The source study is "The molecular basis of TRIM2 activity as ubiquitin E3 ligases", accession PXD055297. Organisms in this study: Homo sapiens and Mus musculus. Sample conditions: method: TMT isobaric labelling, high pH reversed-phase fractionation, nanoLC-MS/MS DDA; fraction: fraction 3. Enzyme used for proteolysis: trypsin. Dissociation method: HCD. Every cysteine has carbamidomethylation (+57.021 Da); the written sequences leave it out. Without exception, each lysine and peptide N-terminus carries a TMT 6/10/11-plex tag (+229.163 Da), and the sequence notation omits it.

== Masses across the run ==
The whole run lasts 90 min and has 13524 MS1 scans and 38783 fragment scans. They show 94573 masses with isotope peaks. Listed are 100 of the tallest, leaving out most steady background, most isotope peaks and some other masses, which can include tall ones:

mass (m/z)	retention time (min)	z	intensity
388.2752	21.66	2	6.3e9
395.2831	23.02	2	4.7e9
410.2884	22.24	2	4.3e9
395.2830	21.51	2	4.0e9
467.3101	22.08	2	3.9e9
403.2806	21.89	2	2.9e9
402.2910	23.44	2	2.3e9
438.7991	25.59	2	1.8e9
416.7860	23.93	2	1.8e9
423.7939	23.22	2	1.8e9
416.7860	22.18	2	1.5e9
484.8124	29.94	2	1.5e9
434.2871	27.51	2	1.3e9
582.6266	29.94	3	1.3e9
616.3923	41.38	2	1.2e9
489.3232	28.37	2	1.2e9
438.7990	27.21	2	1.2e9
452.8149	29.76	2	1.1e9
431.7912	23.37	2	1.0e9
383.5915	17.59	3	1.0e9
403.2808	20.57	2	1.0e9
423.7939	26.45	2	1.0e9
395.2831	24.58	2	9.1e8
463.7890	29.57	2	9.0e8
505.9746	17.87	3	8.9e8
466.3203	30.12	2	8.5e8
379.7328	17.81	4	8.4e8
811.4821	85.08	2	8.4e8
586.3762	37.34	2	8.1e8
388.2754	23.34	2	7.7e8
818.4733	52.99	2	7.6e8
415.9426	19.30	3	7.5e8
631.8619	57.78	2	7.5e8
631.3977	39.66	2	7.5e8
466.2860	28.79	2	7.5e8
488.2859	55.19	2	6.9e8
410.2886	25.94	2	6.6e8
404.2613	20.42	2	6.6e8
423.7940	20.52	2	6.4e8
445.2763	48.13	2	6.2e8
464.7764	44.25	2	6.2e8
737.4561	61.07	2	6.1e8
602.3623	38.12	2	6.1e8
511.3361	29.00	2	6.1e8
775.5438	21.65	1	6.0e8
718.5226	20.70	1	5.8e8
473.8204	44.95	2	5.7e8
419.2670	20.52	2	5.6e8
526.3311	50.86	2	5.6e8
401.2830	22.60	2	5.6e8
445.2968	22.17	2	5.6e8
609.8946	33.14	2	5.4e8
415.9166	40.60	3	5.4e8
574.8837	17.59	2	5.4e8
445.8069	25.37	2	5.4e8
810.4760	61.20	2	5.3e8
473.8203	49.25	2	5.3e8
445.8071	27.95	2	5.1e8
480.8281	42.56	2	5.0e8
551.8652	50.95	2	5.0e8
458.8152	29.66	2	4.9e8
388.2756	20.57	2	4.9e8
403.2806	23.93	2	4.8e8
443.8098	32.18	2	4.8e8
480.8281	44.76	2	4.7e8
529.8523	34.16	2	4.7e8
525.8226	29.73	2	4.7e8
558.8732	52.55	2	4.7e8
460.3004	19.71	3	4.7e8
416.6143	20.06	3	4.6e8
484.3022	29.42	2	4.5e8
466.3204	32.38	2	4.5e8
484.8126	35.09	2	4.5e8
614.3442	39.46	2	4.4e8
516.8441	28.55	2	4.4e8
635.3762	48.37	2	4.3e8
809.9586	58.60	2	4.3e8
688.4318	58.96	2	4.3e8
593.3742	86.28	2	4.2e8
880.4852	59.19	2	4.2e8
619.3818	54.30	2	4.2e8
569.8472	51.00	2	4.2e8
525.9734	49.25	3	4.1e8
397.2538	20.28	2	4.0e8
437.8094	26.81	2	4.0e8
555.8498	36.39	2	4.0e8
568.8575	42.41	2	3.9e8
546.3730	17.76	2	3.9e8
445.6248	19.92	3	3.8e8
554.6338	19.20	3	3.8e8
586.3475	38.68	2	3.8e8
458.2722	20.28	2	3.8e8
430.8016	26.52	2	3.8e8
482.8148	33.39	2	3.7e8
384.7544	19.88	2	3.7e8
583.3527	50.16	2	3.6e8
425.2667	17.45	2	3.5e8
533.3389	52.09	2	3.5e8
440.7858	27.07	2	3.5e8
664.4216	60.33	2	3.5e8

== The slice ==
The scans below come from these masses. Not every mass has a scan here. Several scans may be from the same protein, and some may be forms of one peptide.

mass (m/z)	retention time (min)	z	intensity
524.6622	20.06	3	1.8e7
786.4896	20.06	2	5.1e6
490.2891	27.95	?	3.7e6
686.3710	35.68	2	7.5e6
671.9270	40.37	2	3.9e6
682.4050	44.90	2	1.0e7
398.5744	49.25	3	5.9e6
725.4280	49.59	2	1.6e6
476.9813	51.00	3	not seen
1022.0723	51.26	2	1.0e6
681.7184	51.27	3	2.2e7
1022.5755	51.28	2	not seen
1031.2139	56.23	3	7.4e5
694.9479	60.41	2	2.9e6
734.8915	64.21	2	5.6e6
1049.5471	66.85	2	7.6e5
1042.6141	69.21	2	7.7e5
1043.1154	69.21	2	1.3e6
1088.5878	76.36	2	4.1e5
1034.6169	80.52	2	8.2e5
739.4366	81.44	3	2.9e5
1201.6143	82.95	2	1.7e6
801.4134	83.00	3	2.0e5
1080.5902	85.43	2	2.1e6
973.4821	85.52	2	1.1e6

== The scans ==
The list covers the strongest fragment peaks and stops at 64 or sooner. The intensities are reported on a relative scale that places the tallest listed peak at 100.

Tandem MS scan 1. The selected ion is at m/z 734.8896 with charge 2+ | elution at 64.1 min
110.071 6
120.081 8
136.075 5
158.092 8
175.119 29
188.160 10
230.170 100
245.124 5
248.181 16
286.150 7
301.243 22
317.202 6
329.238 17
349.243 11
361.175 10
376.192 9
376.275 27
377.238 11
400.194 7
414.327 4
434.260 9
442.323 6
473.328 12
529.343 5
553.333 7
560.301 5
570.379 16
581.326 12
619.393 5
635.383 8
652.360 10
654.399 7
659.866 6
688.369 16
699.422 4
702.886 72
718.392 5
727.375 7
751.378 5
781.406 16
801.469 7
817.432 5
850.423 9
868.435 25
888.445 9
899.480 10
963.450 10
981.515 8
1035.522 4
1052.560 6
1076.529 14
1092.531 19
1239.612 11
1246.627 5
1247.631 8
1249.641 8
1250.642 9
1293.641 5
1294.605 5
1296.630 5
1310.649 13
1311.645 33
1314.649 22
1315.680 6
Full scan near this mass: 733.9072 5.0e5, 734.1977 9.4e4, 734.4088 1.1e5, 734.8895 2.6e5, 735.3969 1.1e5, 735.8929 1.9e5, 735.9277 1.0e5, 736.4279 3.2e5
Marked peaks: y1 +R = 175.119, y6 = 688.369, y8 +AE = 888.445, y9 +F = 1035.522, y10 +G = 1092.531, b1 +F = 377.238, b2 +G = 434.260, b3 +F = 581.326, b4 +A = 652.360, b5 +E = 781.406, b6 +S = 868.435, b7 +I = 981.515, b8 +A = 1052.560, y1-NH3 = 158.092, y2-NH3 = 286.150, y3-NH3 = 400.194, b6-H2O = 850.423, a1 = 349.243, a3 = 553.333, Imm-F = 120.081, intact tag = 230.170
Interpretation: FGFAESIANQR (99%)
Protein: Exosome complex component RRP45 (Exosc9, Q9JHI7)

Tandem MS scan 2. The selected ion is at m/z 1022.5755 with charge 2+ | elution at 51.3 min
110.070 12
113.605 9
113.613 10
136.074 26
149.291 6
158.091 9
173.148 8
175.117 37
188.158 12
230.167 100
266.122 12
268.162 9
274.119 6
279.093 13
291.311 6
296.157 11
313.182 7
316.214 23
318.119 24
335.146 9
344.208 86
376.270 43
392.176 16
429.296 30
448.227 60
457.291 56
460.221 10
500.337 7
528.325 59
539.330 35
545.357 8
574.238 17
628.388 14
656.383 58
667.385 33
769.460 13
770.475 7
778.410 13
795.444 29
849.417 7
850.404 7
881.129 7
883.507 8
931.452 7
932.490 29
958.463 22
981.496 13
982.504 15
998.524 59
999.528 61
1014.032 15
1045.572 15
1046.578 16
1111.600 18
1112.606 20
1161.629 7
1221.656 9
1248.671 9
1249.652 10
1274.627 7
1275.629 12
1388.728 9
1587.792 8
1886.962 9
Marked peaks: y1 +K = 376.270, y2 +Y = 539.330, y3 +Q = 667.385, y4 +Q = 795.444, b1 +N = 344.208, b2 +L = 457.291, b3 +A = 528.325, b4 +Q = 656.383, b5 +L = 769.460, b6 +N = 883.507, b7 +D = 998.524, b9 +IH = 1248.671, y4-NH3 = 778.410, b7-NH3 = 981.496, a1 = 316.214, a2 = 429.296, a4 = 628.388, internal LAQ = 313.182, Imm-H = 110.070, Imm-Y = 136.074, intact tag = 230.167, b7-NH3+i = 982.504, b7+i = 999.528
Interpretation: NLAQLNDIHQQYK picked at isotope +1 (99%)
Protein: Coiled-coil domain-containing protein 134 (Ccdc134, Q8C7V8)

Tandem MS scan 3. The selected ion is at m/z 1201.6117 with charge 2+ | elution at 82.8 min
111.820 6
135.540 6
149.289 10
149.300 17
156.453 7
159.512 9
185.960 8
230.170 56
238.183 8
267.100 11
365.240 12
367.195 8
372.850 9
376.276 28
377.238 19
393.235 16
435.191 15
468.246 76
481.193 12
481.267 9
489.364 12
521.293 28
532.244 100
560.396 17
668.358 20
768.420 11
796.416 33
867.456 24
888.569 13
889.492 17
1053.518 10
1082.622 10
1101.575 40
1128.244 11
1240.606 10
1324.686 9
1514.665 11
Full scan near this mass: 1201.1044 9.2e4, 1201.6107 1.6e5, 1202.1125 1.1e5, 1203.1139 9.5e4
Marked peaks: y1 +K = 376.276, y2 +L = 489.364, y3 +A = 560.396, y6 +LNT = 888.569, b1 +Y = 393.235, b2 +Q = 521.293, b3 +F = 668.358, b4 +Q = 796.416, b5 +A = 867.456, b6 +W = 1053.518, b10 = 1514.665, a1 = 365.240, a4 = 768.420, intact tag = 230.170
Interpretation: YQFQAWGECDLNTALK (99%)
Protein: Pleiotrophin (Ptn, P63089)

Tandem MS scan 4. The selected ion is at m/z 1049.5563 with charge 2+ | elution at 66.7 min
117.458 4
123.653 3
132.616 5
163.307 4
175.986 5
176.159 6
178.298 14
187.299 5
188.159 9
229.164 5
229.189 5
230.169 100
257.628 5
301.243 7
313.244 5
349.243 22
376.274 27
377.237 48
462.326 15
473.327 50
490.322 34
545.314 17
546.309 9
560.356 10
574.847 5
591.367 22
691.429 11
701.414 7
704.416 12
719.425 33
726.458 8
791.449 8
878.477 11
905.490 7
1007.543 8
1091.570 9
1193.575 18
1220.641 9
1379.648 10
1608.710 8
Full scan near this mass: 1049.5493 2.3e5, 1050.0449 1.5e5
Marked peaks: y1 +K = 376.274, y2 +P = 473.327, y3 +S = 560.356, y5 +GS = 704.416, y6 +S = 791.449, y7 +S = 878.477, y10 +GEE = 1193.575, y11 +W = 1379.648, b1 +F = 377.237, b2 +I = 490.322, b3 +T = 591.367, b4 +Q = 719.425, b7 +WGE = 1091.570, b4-H2O = 701.414, b13-NH3 = 1608.710, a1 = 349.243, a2 = 462.326, a4 = 691.429, intact tag = 230.169
Interpretation: FITQWGEESSGSSPK (90%)
Protein: Peptidyl-glycine alpha-amidating monooxygenase (Pam, P97467)

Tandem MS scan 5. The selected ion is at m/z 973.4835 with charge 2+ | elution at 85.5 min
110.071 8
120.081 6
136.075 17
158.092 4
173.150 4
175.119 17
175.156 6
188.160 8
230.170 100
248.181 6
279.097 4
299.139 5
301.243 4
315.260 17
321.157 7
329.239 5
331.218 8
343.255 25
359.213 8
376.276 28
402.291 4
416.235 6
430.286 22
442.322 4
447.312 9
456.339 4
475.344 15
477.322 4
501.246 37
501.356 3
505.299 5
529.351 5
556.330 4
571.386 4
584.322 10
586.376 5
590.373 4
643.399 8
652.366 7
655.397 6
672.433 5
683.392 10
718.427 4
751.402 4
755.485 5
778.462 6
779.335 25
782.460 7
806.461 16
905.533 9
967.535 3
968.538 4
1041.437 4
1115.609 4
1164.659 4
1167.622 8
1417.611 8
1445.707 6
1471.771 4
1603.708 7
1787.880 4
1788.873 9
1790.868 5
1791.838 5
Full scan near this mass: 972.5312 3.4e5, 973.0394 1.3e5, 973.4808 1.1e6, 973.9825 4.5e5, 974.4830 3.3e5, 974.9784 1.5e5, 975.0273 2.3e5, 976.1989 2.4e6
Marked peaks: y1 +R = 175.119, y3 +YY = 501.246, y5 +YD = 779.335, y7 +FD = 1041.437, y11 = 1417.611, y13 +SV = 1603.708, b1 +L = 343.255, b2 +S = 430.286, b3 +V = 529.351, b4 +G = 586.376, b5 +G = 643.399, b6 +Y = 806.461, b7 +V = 905.533, b9 +FD = 1167.622, b11 +YD = 1445.707, y1-NH3 = 158.092, y2-NH3 = 321.157, a1 = 315.260, a2 = 402.291, a3 = 501.356, a6 = 778.462, internal DY = 279.097, Imm-F = 120.081, Imm-Y = 136.075, intact tag = 230.170
Interpretation: LSVGGYVFDYDYYR (99%)
Protein: RNA-binding Raly-like protein (Ralyl, Q8BTF8)

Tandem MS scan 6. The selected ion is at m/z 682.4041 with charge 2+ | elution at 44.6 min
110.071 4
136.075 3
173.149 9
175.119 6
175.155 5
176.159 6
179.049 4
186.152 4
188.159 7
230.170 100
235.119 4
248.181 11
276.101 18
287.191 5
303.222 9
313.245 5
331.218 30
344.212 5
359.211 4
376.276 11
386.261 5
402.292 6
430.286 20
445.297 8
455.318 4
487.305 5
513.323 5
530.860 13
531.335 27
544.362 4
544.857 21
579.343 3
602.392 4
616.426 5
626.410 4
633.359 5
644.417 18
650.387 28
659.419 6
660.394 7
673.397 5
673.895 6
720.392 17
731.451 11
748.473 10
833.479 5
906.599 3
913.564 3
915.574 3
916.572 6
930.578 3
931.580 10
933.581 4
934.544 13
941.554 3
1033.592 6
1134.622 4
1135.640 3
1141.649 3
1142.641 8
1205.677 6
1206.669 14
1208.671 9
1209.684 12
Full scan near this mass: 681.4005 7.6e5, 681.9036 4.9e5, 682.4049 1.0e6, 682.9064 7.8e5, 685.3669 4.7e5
Marked peaks: y1 +C = 179.049, y2 +P = 276.101, y3 +K = 633.359, y4 +S = 720.392, y5 +I = 833.479, y7 +VT = 1033.592, b1 +T = 331.218, b2 +V = 430.286, b3 +T = 531.335, b4 +I = 644.417, b5 +S = 731.451, b6(2+) +K = 544.857, b3-H2O = 513.323, b4-H2O = 626.410, a1 = 303.222, a2 = 402.292, a4 = 616.426, precursor-H2O(2+) = 673.397, precursor-NH3(2+) = 673.895, intact tag = 230.170
Interpretation: TVTISKPC (99%)
Protein: Pleiotrophin (Ptn, P63089)

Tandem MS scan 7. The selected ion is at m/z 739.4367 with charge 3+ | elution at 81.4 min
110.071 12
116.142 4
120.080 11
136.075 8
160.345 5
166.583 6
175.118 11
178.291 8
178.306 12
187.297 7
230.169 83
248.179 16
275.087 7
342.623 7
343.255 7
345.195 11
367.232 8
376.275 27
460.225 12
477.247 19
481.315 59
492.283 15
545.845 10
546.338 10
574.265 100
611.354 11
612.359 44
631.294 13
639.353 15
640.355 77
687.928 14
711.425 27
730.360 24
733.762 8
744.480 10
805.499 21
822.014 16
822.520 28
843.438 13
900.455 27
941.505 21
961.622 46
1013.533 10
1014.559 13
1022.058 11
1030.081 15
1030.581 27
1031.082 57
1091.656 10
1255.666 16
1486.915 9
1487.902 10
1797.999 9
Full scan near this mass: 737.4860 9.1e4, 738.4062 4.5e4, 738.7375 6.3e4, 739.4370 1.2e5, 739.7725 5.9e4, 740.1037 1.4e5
Marked peaks: y1 +K = 376.275, y4 +PMK = 961.622, y4(2+) = 481.315, y5(2+) +E = 545.845, y9 = 1486.915, y11(2+) +GV = 822.014, b1 +D = 345.195, b2 +N(deam) = 460.225, b3 +N = 574.265, b4 +G = 631.294, b5 +V = 730.360, b6 +I = 843.438, b7 +G = 900.455, b8 +L = 1013.533, b10 +LE = 1255.666, precursor-NH3(3+) = 733.762, intact tag = 230.169, y11(2+)+i = 822.520
Interpretation: DN(deam)NGVIGLLEPMKK (60%); alternatively DNN(deam)GVIGLLEPMKK (35%)
Protein: Regulator of chromosome condensation (Rcc1, Q8VE37)

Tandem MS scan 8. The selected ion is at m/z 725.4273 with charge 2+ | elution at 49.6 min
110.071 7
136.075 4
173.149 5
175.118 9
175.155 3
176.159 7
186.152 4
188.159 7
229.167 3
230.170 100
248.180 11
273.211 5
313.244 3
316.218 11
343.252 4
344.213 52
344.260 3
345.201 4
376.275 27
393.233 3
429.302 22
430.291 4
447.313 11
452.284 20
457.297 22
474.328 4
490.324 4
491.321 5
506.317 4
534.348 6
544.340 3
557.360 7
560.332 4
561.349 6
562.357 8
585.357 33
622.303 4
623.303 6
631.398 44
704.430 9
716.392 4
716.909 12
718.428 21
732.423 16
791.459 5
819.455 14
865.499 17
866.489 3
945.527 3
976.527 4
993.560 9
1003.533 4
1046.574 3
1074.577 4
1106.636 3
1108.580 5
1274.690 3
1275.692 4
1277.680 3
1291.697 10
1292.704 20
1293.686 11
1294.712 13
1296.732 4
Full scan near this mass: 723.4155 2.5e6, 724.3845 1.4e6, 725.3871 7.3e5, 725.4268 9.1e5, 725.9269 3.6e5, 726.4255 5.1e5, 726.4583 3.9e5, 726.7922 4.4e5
Marked peaks: y1 +K = 376.275, y2 +A = 447.313, y3 +S = 534.348, y4 +P = 631.398, y5 +S = 718.428, y6 +F = 865.499, y7 +Q = 993.560, y8 +I = 1106.636, b1 +N = 344.213, b2 +I = 457.297, b3 +Q = 585.357, b4 +F = 732.423, b5 +S = 819.455, b7 +PS = 1003.533, b8 +A = 1074.577, y7-NH3 = 976.527, a1 = 316.218, a2 = 429.302, a3 = 557.360, a4 = 704.430, a5 = 791.459, precursor-NH3(2+) = 716.909, intact tag = 230.170
Interpretation: NIQFSPSAK (99%)
Protein: NEDD8-activating enzyme E1 catalytic subunit (Uba3, Q8C878)

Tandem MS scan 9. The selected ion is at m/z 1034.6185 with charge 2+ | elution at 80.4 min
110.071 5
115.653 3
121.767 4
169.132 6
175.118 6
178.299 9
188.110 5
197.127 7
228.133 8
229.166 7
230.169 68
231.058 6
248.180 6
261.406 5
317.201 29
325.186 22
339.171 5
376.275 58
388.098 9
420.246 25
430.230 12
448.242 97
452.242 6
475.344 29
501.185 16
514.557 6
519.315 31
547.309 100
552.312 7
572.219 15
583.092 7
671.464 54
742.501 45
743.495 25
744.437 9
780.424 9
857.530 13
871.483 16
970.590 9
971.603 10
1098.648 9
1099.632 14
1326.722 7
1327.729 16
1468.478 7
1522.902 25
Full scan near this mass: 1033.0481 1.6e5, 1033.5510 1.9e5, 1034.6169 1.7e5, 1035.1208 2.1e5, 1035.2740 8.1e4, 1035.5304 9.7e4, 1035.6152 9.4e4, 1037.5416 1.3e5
Marked peaks: y1 +K = 376.275, y2 +V = 475.344, y4 +PV = 671.464, y5 +A = 742.501, y6 +D = 857.530, b1 +S = 317.201, b2 +M = 448.242, b3 +V = 547.309, b6 +PVQ = 871.483, b10 = 1326.722, b2-H2O = 430.230, a2 = 420.246, a3 = 519.315, internal VP-CO = 169.132, internal VP = 197.127, internal VQ = 228.133, internal PVQ = 325.186, internal PVQVQ = 552.312, intact tag = 230.169
Interpretation: SMVPVQVQLDAPVVK (99%)
Protein: Regulator of chromosome condensation (Rcc1, Q8VE37)

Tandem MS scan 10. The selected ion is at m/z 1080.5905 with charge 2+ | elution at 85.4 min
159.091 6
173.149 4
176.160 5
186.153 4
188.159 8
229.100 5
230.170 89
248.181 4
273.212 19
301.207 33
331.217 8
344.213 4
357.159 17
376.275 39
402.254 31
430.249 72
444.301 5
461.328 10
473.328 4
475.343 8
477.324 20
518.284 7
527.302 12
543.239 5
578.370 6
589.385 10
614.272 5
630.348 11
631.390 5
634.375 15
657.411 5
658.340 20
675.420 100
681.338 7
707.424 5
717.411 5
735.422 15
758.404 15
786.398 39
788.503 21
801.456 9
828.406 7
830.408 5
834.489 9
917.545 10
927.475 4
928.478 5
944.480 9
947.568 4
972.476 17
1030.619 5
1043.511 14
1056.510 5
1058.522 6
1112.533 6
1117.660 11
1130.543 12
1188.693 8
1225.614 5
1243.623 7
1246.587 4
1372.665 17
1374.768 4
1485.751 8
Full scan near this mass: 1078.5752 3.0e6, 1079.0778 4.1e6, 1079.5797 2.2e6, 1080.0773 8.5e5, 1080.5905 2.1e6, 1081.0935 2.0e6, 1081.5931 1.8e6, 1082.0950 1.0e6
Marked peaks: y1 +K = 376.275, y2 +T = 477.324, y3 +T = 578.370, y4 +P = 675.420, y5 +L = 788.503, y6 +E = 917.545, y7 +L = 1030.619, y8 +S = 1117.660, y9 +A = 1188.693, y10 +W = 1374.768, b1 +A = 301.207, b2 +E = 430.249, b3 +P = 527.302, b4 +M = 658.340, b5 +Q = 786.398, b6 +W = 972.476, b7 +A = 1043.511, b8 +S = 1130.543, b9 +L = 1243.623, b10 +E = 1372.665, b11 +L = 1485.751, y4-H2O = 657.411, b8-H2O = 1112.533, b9-H2O = 1225.614, a1 = 273.212, a2 = 402.254, a4 = 630.348, a5 = 758.404, a6 = 944.480, internal PM = 229.100, internal PMQ = 357.159, internal PMQW = 543.239, internal PMQWA = 614.272, Imm-W = 159.091, intact tag = 230.170
Interpretation: AEPMQWASLELPTTK (99%)
Protein: Cysteine and histidine-rich domain-containing protein 1 (Chordc1, Q9D1P4)

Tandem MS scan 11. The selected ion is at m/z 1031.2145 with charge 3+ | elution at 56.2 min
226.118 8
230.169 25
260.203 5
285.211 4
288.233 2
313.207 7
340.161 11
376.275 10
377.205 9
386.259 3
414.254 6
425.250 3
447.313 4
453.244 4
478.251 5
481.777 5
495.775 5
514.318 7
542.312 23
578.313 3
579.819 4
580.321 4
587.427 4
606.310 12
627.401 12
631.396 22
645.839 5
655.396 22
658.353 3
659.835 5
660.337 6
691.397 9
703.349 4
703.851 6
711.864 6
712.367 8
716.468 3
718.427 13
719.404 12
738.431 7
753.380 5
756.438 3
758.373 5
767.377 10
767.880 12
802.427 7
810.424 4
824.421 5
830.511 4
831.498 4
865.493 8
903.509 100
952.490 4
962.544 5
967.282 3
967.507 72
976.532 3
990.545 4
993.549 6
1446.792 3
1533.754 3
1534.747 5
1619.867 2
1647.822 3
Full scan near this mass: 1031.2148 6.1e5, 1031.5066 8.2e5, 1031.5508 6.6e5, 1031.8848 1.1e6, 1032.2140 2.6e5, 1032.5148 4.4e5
Compared with scan 8, the neutral mass is about 1641.78 Da heavier. The peaks in common include that scan's y1, y2, y4, y5, y6 and y7.
Marked peaks: y1 +K = 376.275, y2 +A = 447.313, y4 +PS = 631.396, y5 +S = 718.427, y6 +F = 865.493, y7 +Q = 993.549, y15(2+) = 967.507, b1 +K = 587.427, b2 +E = 716.468, b3 +N = 830.511, b4 +C = 990.545, b4(2+) = 495.775, b6(2+) +PA = 579.819, b7(2+) +C = 659.835, b8(2+) +S = 703.349, b9 +Q = 1533.754, b9(2+) = 767.377, y7-NH3 = 976.532, b9-H2O(2+) = 758.373, a4 = 962.544, internal PQN = 340.161, internal LPQN = 453.244, intact tag = 230.169, b6(2+)+i = 580.321, b7(2+)+i = 660.337, b8(2+)+i = 703.851, b9(2+)+i = 767.880, b9+i = 1534.747
Interpretation: KENCPACSQLPQNIQFSPSAK (99%)
Protein: NEDD8-activating enzyme E1 catalytic subunit (Uba3, Q8C878)

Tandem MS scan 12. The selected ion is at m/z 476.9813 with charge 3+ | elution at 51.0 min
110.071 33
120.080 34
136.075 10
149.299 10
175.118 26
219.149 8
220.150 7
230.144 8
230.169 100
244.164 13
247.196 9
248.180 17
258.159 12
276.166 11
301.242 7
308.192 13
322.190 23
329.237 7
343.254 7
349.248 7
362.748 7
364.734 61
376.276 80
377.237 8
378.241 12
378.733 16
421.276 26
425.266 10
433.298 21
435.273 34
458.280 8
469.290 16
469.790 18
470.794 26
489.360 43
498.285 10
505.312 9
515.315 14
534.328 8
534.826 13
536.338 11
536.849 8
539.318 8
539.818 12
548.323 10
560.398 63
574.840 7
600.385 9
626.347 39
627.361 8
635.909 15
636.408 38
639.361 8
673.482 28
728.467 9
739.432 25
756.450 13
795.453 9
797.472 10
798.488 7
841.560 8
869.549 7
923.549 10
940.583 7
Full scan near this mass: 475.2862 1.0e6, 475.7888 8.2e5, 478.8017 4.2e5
Marked peaks: y1 +K = 376.276, y2 +L = 489.360, y3 +A = 560.398, y4 +L = 673.482, b2 +RE = 515.315, b2(2+) = 258.159, b3(2+) +Q = 322.190, b4 +L = 756.450, b4(2+) = 378.733, b5 +L = 869.549, b5(2+) = 435.273, b6 +A = 940.583, b6(2+) = 470.794, b2-NH3 = 498.285, b3-NH3 = 626.347, b4-NH3 = 739.432, b6-NH3 = 923.549, a4 = 728.467, intact tag = 230.169
Interpretation: REQLLALK (99%)
Protein: Coiled-coil domain-containing protein 134 (Ccdc134, Q8C7V8)

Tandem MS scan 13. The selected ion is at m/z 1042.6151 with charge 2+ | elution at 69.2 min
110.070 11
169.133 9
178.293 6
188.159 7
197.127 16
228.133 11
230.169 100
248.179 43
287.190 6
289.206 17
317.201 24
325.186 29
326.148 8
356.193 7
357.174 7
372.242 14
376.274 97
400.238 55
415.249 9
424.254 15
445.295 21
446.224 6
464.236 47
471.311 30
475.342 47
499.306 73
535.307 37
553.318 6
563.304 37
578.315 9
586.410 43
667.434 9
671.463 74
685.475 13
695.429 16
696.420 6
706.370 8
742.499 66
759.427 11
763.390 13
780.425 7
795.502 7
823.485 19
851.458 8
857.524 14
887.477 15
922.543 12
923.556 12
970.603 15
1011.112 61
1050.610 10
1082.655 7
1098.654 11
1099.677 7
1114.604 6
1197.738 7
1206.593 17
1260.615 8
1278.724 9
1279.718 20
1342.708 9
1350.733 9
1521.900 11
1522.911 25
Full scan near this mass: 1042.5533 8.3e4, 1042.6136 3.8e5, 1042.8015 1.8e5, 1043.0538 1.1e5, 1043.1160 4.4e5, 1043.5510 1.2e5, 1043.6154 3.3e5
Against scan 9, this peptide measures about 15.99 Da heavier. Shared peaks include scan 9's b1, y1, y2, y4, y5 and y6. Shifted by that mass: scan 9's b2 to 464.236, b3 to 563.304, b6 to 887.477, b10 to 1342.708.
Marked peaks: y1 +K = 376.274, y2 +V = 475.342, y4 +PV = 671.463, y5 +A = 742.499, y6 +D = 857.524, y7 +L = 970.603, y8 +Q = 1098.654, y9 +V = 1197.738, y12 +PVQ = 1521.900, b1 +S = 317.201, b2 +M(ox) = 464.236, b3 +V = 563.304, b5 +PV = 759.427, b6 +Q = 887.477, b8 +VQ = 1114.604, b10 +LD = 1342.708, b2-CH4SO = 400.238, b2-H2O = 446.224, b3-CH4SO = 499.306, b5-CH4SO = 695.429, b6-CH4SO = 823.485, b8-CH4SO = 1050.610, b10-CH4SO = 1278.724, a1 = 289.206, a3 = 535.307, internal PVQ = 325.186, internal QVQ = 356.193, internal QLD = 357.174, internal VPVQ = 424.254, intact tag = 230.169
Interpretation: SM(ox)VPVQVQLDAPVVK (99%)
Protein: Regulator of chromosome condensation (Rcc1, Q8VE37)

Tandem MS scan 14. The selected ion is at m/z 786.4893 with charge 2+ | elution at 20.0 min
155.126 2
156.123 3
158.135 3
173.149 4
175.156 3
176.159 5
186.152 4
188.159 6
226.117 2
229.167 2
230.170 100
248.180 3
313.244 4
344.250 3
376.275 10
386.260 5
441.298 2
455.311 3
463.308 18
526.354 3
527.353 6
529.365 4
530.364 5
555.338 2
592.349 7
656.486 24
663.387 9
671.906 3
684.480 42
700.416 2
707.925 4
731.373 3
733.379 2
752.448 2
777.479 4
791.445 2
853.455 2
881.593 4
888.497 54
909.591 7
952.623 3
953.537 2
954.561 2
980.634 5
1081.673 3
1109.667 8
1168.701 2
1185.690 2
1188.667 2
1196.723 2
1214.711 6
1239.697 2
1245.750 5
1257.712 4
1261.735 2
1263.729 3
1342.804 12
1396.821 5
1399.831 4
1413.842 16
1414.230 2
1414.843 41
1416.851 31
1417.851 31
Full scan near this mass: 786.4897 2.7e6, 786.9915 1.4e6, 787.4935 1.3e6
Marked peaks: y1 +K = 376.275, y2 +S = 463.308, y3 +E = 592.349, y4 +A = 663.387, y5 +Q = 791.445, y6 +P = 888.497, y7 +K = 1245.750, b2 +PK = 684.480, b4 +PQ = 909.591, b5 +A = 980.634, b6 +E = 1109.667, b6(2+) = 555.338, a2 = 656.486, a4 = 881.593, a6 = 1081.673, precursor-H2O(2+) = 777.479, intact tag = 230.170
Interpretation: PKPQAESK (99%)
Protein: Pleiotrophin (Ptn, P63089)

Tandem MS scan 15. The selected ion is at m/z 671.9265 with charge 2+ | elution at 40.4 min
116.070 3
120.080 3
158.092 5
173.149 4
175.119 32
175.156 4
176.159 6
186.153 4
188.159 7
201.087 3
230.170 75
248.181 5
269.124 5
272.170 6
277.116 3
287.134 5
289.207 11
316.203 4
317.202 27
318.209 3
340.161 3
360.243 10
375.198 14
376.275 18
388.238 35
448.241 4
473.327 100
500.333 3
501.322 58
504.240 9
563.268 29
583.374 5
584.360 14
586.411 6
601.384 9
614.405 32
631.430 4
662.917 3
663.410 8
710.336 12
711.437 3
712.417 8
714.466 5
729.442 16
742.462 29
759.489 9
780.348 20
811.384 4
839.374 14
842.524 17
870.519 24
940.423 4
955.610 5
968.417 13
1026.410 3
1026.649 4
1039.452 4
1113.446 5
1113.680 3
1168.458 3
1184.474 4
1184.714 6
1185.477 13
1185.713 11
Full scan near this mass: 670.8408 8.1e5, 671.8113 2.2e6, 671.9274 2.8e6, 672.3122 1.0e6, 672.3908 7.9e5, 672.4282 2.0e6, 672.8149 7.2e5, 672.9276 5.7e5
Marked peaks: y1 +K = 376.275, y2 +P = 473.327, y3 +Q = 601.384, y4 +Q = 729.442, y5 +I = 842.524, y6 +L = 955.610, y7 +A = 1026.649, b1 +S = 317.202, b2 +A = 388.238, b3 +L = 501.322, b4 +I = 614.405, b5 +Q = 742.462, b6 +Q = 870.519, y3-H2O = 583.374, y3-NH3 = 584.360, y4-H2O = 711.437, y4-NH3 = 712.417, a1 = 289.207, a2 = 360.243, a4 = 586.411, a5 = 714.466, precursor-H2O(2+) = 662.917, precursor-NH3(2+) = 663.410, intact tag = 230.170
Interpretation: SALIQQPK (99%)
Protein: Peptidyl-glycine alpha-amidating monooxygenase (Pam, P97467)
Further peaks fit a co-eluting peptide: SMDFEEAER (2+), giving y1 = 175.119, y3 = 375.198, b2 = 448.241, y4 = 504.240, b3 = 563.268, b4 = 710.336, y6 = 780.348, b5 = 839.374, b6 = 968.417, y8 = 1026.410, b7 = 1039.452

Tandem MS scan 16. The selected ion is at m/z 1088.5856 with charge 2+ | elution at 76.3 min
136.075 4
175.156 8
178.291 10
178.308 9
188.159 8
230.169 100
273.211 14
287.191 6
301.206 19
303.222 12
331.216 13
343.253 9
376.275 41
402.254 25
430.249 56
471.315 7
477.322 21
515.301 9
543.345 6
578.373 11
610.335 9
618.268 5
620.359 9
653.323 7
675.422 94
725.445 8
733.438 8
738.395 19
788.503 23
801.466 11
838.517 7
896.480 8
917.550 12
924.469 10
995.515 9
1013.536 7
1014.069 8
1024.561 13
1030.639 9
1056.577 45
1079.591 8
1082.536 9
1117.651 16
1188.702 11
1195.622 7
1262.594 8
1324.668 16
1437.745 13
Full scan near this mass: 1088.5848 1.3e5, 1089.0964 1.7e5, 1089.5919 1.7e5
Against scan 10, this peptide measures about 15.99 Da heavier. Shared peaks include scan 10's y1, y2, y3, y4, y5, y6, y7 and y9.
Marked peaks: y1 +K = 376.275, y2 +T = 477.322, y3 +T = 578.373, y4 +P = 675.422, y5 +L = 788.503, y6 +E = 917.550, y7 +L = 1030.639, y9 +AS = 1188.702, b1 +A = 301.206, b2 +E = 430.249, b4-CH4SO = 610.335, b5-CH4SO = 738.395, b6-CH4SO = 924.469, b7-CH4SO = 995.515, b9-CH4SO = 1195.622, b10-CH4SO = 1324.668, b11-CH4SO = 1437.745, a1 = 273.211, a2 = 402.254, precursor-H2O(2+) = 1079.591, intact tag = 230.169
Interpretation: AEPM(ox)QWASLELPTTK (99%)
Protein: Cysteine and histidine-rich domain-containing protein 1 (Chordc1, Q9D1P4)

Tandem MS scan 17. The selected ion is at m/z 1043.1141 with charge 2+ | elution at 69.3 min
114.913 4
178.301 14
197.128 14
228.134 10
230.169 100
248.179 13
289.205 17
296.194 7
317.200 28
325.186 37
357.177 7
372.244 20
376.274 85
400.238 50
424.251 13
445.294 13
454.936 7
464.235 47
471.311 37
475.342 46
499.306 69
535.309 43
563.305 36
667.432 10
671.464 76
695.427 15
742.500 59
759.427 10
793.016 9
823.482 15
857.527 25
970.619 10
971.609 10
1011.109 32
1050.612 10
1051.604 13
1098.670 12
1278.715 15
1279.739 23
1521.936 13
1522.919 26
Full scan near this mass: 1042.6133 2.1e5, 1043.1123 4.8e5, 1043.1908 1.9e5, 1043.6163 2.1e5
Marked peaks: y1 +K = 376.274, y2 +V = 475.342, y4 +PV = 671.464, y5 +A = 742.500, y6 +D = 857.527, y7 +L = 970.619, y8 +Q = 1098.670, b1 +S = 317.200, b2 +M(ox) = 464.235, b3 +V = 563.305, b5 +PV = 759.427, b2-CH4SO = 400.238, b3-CH4SO = 499.306, b5-CH4SO = 695.427, b6-CH4SO = 823.482, b8-CH4SO = 1050.612, b10-CH4SO = 1278.715, a1 = 289.205, a3 = 535.309, internal VP = 197.128, internal VQ = 228.134, internal VPV = 296.194, internal PVQ = 325.186, internal QLD = 357.177, internal VPVQ = 424.251, intact tag = 230.169
Interpretation: SM(ox)VPVQVQLDAPVVK picked at isotope +1 (99%)
Protein: Regulator of chromosome condensation (Rcc1, Q8VE37)

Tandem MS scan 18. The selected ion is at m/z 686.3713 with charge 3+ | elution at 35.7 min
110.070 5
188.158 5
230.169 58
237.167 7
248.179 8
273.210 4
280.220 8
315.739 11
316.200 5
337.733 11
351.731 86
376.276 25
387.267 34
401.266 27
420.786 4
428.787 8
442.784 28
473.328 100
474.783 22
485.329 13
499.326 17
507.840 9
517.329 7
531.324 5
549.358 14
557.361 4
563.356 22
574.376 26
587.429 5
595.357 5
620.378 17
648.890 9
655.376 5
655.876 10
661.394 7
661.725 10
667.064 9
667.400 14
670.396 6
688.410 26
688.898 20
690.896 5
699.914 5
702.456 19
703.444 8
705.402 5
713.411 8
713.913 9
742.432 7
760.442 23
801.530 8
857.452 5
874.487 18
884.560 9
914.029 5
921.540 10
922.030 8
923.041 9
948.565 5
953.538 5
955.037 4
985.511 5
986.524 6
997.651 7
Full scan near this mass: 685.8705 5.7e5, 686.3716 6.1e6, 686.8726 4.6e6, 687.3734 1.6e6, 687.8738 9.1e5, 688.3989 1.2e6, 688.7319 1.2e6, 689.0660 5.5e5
Marked peaks: none made
Interpretation: unknown

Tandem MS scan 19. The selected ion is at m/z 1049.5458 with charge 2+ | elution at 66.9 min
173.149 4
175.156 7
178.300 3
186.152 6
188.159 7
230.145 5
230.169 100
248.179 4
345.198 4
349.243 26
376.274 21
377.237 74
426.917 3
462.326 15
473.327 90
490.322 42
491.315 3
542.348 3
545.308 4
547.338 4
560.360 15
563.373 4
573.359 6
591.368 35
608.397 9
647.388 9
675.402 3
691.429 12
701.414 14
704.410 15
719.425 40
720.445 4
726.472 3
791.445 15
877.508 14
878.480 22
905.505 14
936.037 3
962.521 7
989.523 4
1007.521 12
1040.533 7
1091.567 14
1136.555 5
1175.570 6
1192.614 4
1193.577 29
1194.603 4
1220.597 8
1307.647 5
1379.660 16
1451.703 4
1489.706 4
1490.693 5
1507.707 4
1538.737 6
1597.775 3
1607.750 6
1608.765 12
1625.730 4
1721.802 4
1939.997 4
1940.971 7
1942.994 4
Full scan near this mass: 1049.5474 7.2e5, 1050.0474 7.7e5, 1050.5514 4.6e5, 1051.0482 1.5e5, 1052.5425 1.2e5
The same precursor as scan 4 and at about the same time. The peaks in common include that scan's y1, y2, y3, y5, y6, y7, y10 and y11.
Marked peaks: y1 +K = 376.274, y2 +P = 473.327, y3 +S = 560.360, y4 +S = 647.388, y5 +G = 704.410, y6 +S = 791.445, y7 +S = 878.480, y8 +E = 1007.521, y9 +E = 1136.555, y10 +G = 1193.577, y11 +W = 1379.660, y12 +Q = 1507.707, y13 +T = 1608.765, b1 +F = 377.237, b2 +I = 490.322, b3 +T = 591.368, b4 +Q = 719.425, b5 +W = 905.505, b6 +G = 962.521, b7 +E = 1091.567, b8 +E = 1220.597, b9 +S = 1307.647, b11 +SG = 1451.703, b12 +S = 1538.737, y3-H2O = 542.348, y10-H2O = 1175.570, y12-H2O = 1489.706, y12-NH3 = 1490.693, b3-H2O = 573.359, b4-H2O = 701.414, b13-H2O = 1607.750, a1 = 349.243, a2 = 462.326, a3 = 563.373, a4 = 691.429, a5 = 877.508, a8 = 1192.614, precursor-H2O(2+) = 1040.533, intact tag = 230.169
Interpretation: FITQWGEESSGSSPK (99%)
Protein: Peptidyl-glycine alpha-amidating monooxygenase (Pam, P97467)

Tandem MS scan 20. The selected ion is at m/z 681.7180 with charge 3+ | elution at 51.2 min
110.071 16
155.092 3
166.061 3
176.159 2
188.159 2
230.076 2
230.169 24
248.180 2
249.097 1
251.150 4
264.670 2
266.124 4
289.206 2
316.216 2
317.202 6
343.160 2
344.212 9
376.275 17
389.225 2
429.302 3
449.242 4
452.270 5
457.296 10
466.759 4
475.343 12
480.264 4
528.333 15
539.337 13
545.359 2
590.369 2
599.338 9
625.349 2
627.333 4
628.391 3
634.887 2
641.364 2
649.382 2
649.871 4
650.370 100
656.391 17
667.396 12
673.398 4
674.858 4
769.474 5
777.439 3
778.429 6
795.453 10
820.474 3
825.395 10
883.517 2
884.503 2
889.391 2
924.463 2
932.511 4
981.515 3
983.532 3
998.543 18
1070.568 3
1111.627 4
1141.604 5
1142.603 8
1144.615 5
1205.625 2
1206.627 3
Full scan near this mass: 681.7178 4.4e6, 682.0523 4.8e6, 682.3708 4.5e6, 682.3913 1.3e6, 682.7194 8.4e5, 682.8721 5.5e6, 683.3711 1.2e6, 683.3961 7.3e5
Marked peaks: y1 +K = 376.275, y2 +Y = 539.337, y3 +Q = 667.396, y4 +Q = 795.453, y5 +H = 932.511, y5(2+) = 466.759, b1 +N = 344.212, b2 +L = 457.296, b3 +A = 528.333, b4 +Q = 656.391, b5 +L = 769.474, b6 +N = 883.517, b7 +D = 998.543, b8 +I = 1111.627, y3-H2O = 649.382, y3-NH3 = 650.370, y4-H2O = 777.439, y4-NH3 = 778.429, y7-H2O = 1142.603, b7-NH3 = 981.515, a1 = 316.216, a2 = 429.302, internal ND = 230.076, internal IH = 251.150, internal HQ = 266.124, internal LND = 343.160, Imm-H = 110.071, intact tag = 230.169
Interpretation: NLAQLNDIHQQYK (99%)
Protein: Coiled-coil domain-containing protein 134 (Ccdc134, Q8C7V8)

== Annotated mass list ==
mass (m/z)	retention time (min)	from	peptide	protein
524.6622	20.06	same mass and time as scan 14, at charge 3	PKPQAESK	Ptn
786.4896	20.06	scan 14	PKPQAESK	Ptn
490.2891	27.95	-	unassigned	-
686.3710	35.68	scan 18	unassigned	-
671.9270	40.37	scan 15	SALIQQPK	Pam
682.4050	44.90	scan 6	TVTISKPC	Ptn
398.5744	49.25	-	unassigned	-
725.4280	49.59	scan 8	NIQFSPSAK	Uba3
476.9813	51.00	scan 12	REQLLALK	Ccdc134
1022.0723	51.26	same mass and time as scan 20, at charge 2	NLAQLNDIHQQYK	Ccdc134
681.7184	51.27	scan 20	NLAQLNDIHQQYK	Ccdc134
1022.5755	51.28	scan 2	NLAQLNDIHQQYK picked at isotope +1	Ccdc134
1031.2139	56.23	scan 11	KENCPACSQLPQNIQFSPSAK	Uba3
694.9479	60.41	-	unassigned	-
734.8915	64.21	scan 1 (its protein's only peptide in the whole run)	FGFAESIANQR	Exosc9 (rests on one peptide)
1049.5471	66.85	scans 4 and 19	FITQWGEESSGSSPK	Pam
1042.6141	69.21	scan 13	SM(ox)VPVQVQLDAPVVK	Rcc1
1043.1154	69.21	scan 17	SM(ox)VPVQVQLDAPVVK picked at isotope +1	Rcc1
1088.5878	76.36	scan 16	AEPM(ox)QWASLELPTTK	Chordc1
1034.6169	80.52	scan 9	SMVPVQVQLDAPVVK	Rcc1
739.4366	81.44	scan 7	DN(deam)NGVIGLLEPMKK (site uncertain)	Rcc1
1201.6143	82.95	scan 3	YQFQAWGECDLNTALK	Ptn
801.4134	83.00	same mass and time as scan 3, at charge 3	YQFQAWGECDLNTALK	Ptn
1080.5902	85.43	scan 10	AEPMQWASLELPTTK	Chordc1
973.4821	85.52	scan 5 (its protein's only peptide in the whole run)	LSVGGYVFDYDYYR	Ralyl (rests on one peptide)

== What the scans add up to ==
- Scans 2, 12 and 20: 2 peptides of Coiled-coil domain-containing protein 134 (Ccdc134, Q8C7V8). These scans cover residues 44-64 of its 229 residues.
- Scans 3, 6 and 14: 3 peptides of Pleiotrophin (Ptn, P63089). These scans cover residues 101-116, 134-141 and 147-154 of its 168 residues.
- Scans 4, 15 and 19: 2 peptides of Peptidyl-glycine alpha-amidating monooxygenase (Pam, P97467). These scans cover residues 375-382 and 668-682 of its 979 residues.
- Scans 7, 9, 13 and 17: 2 peptides of Regulator of chromosome condensation (Rcc1, Q8VE37). These scans cover residues 148-176 of its 421 residues.
- Scans 8 and 11: 2 peptides of NEDD8-activating enzyme E1 catalytic subunit (Uba3, Q8C878). These scans cover residues 361-381 of its 462 residues.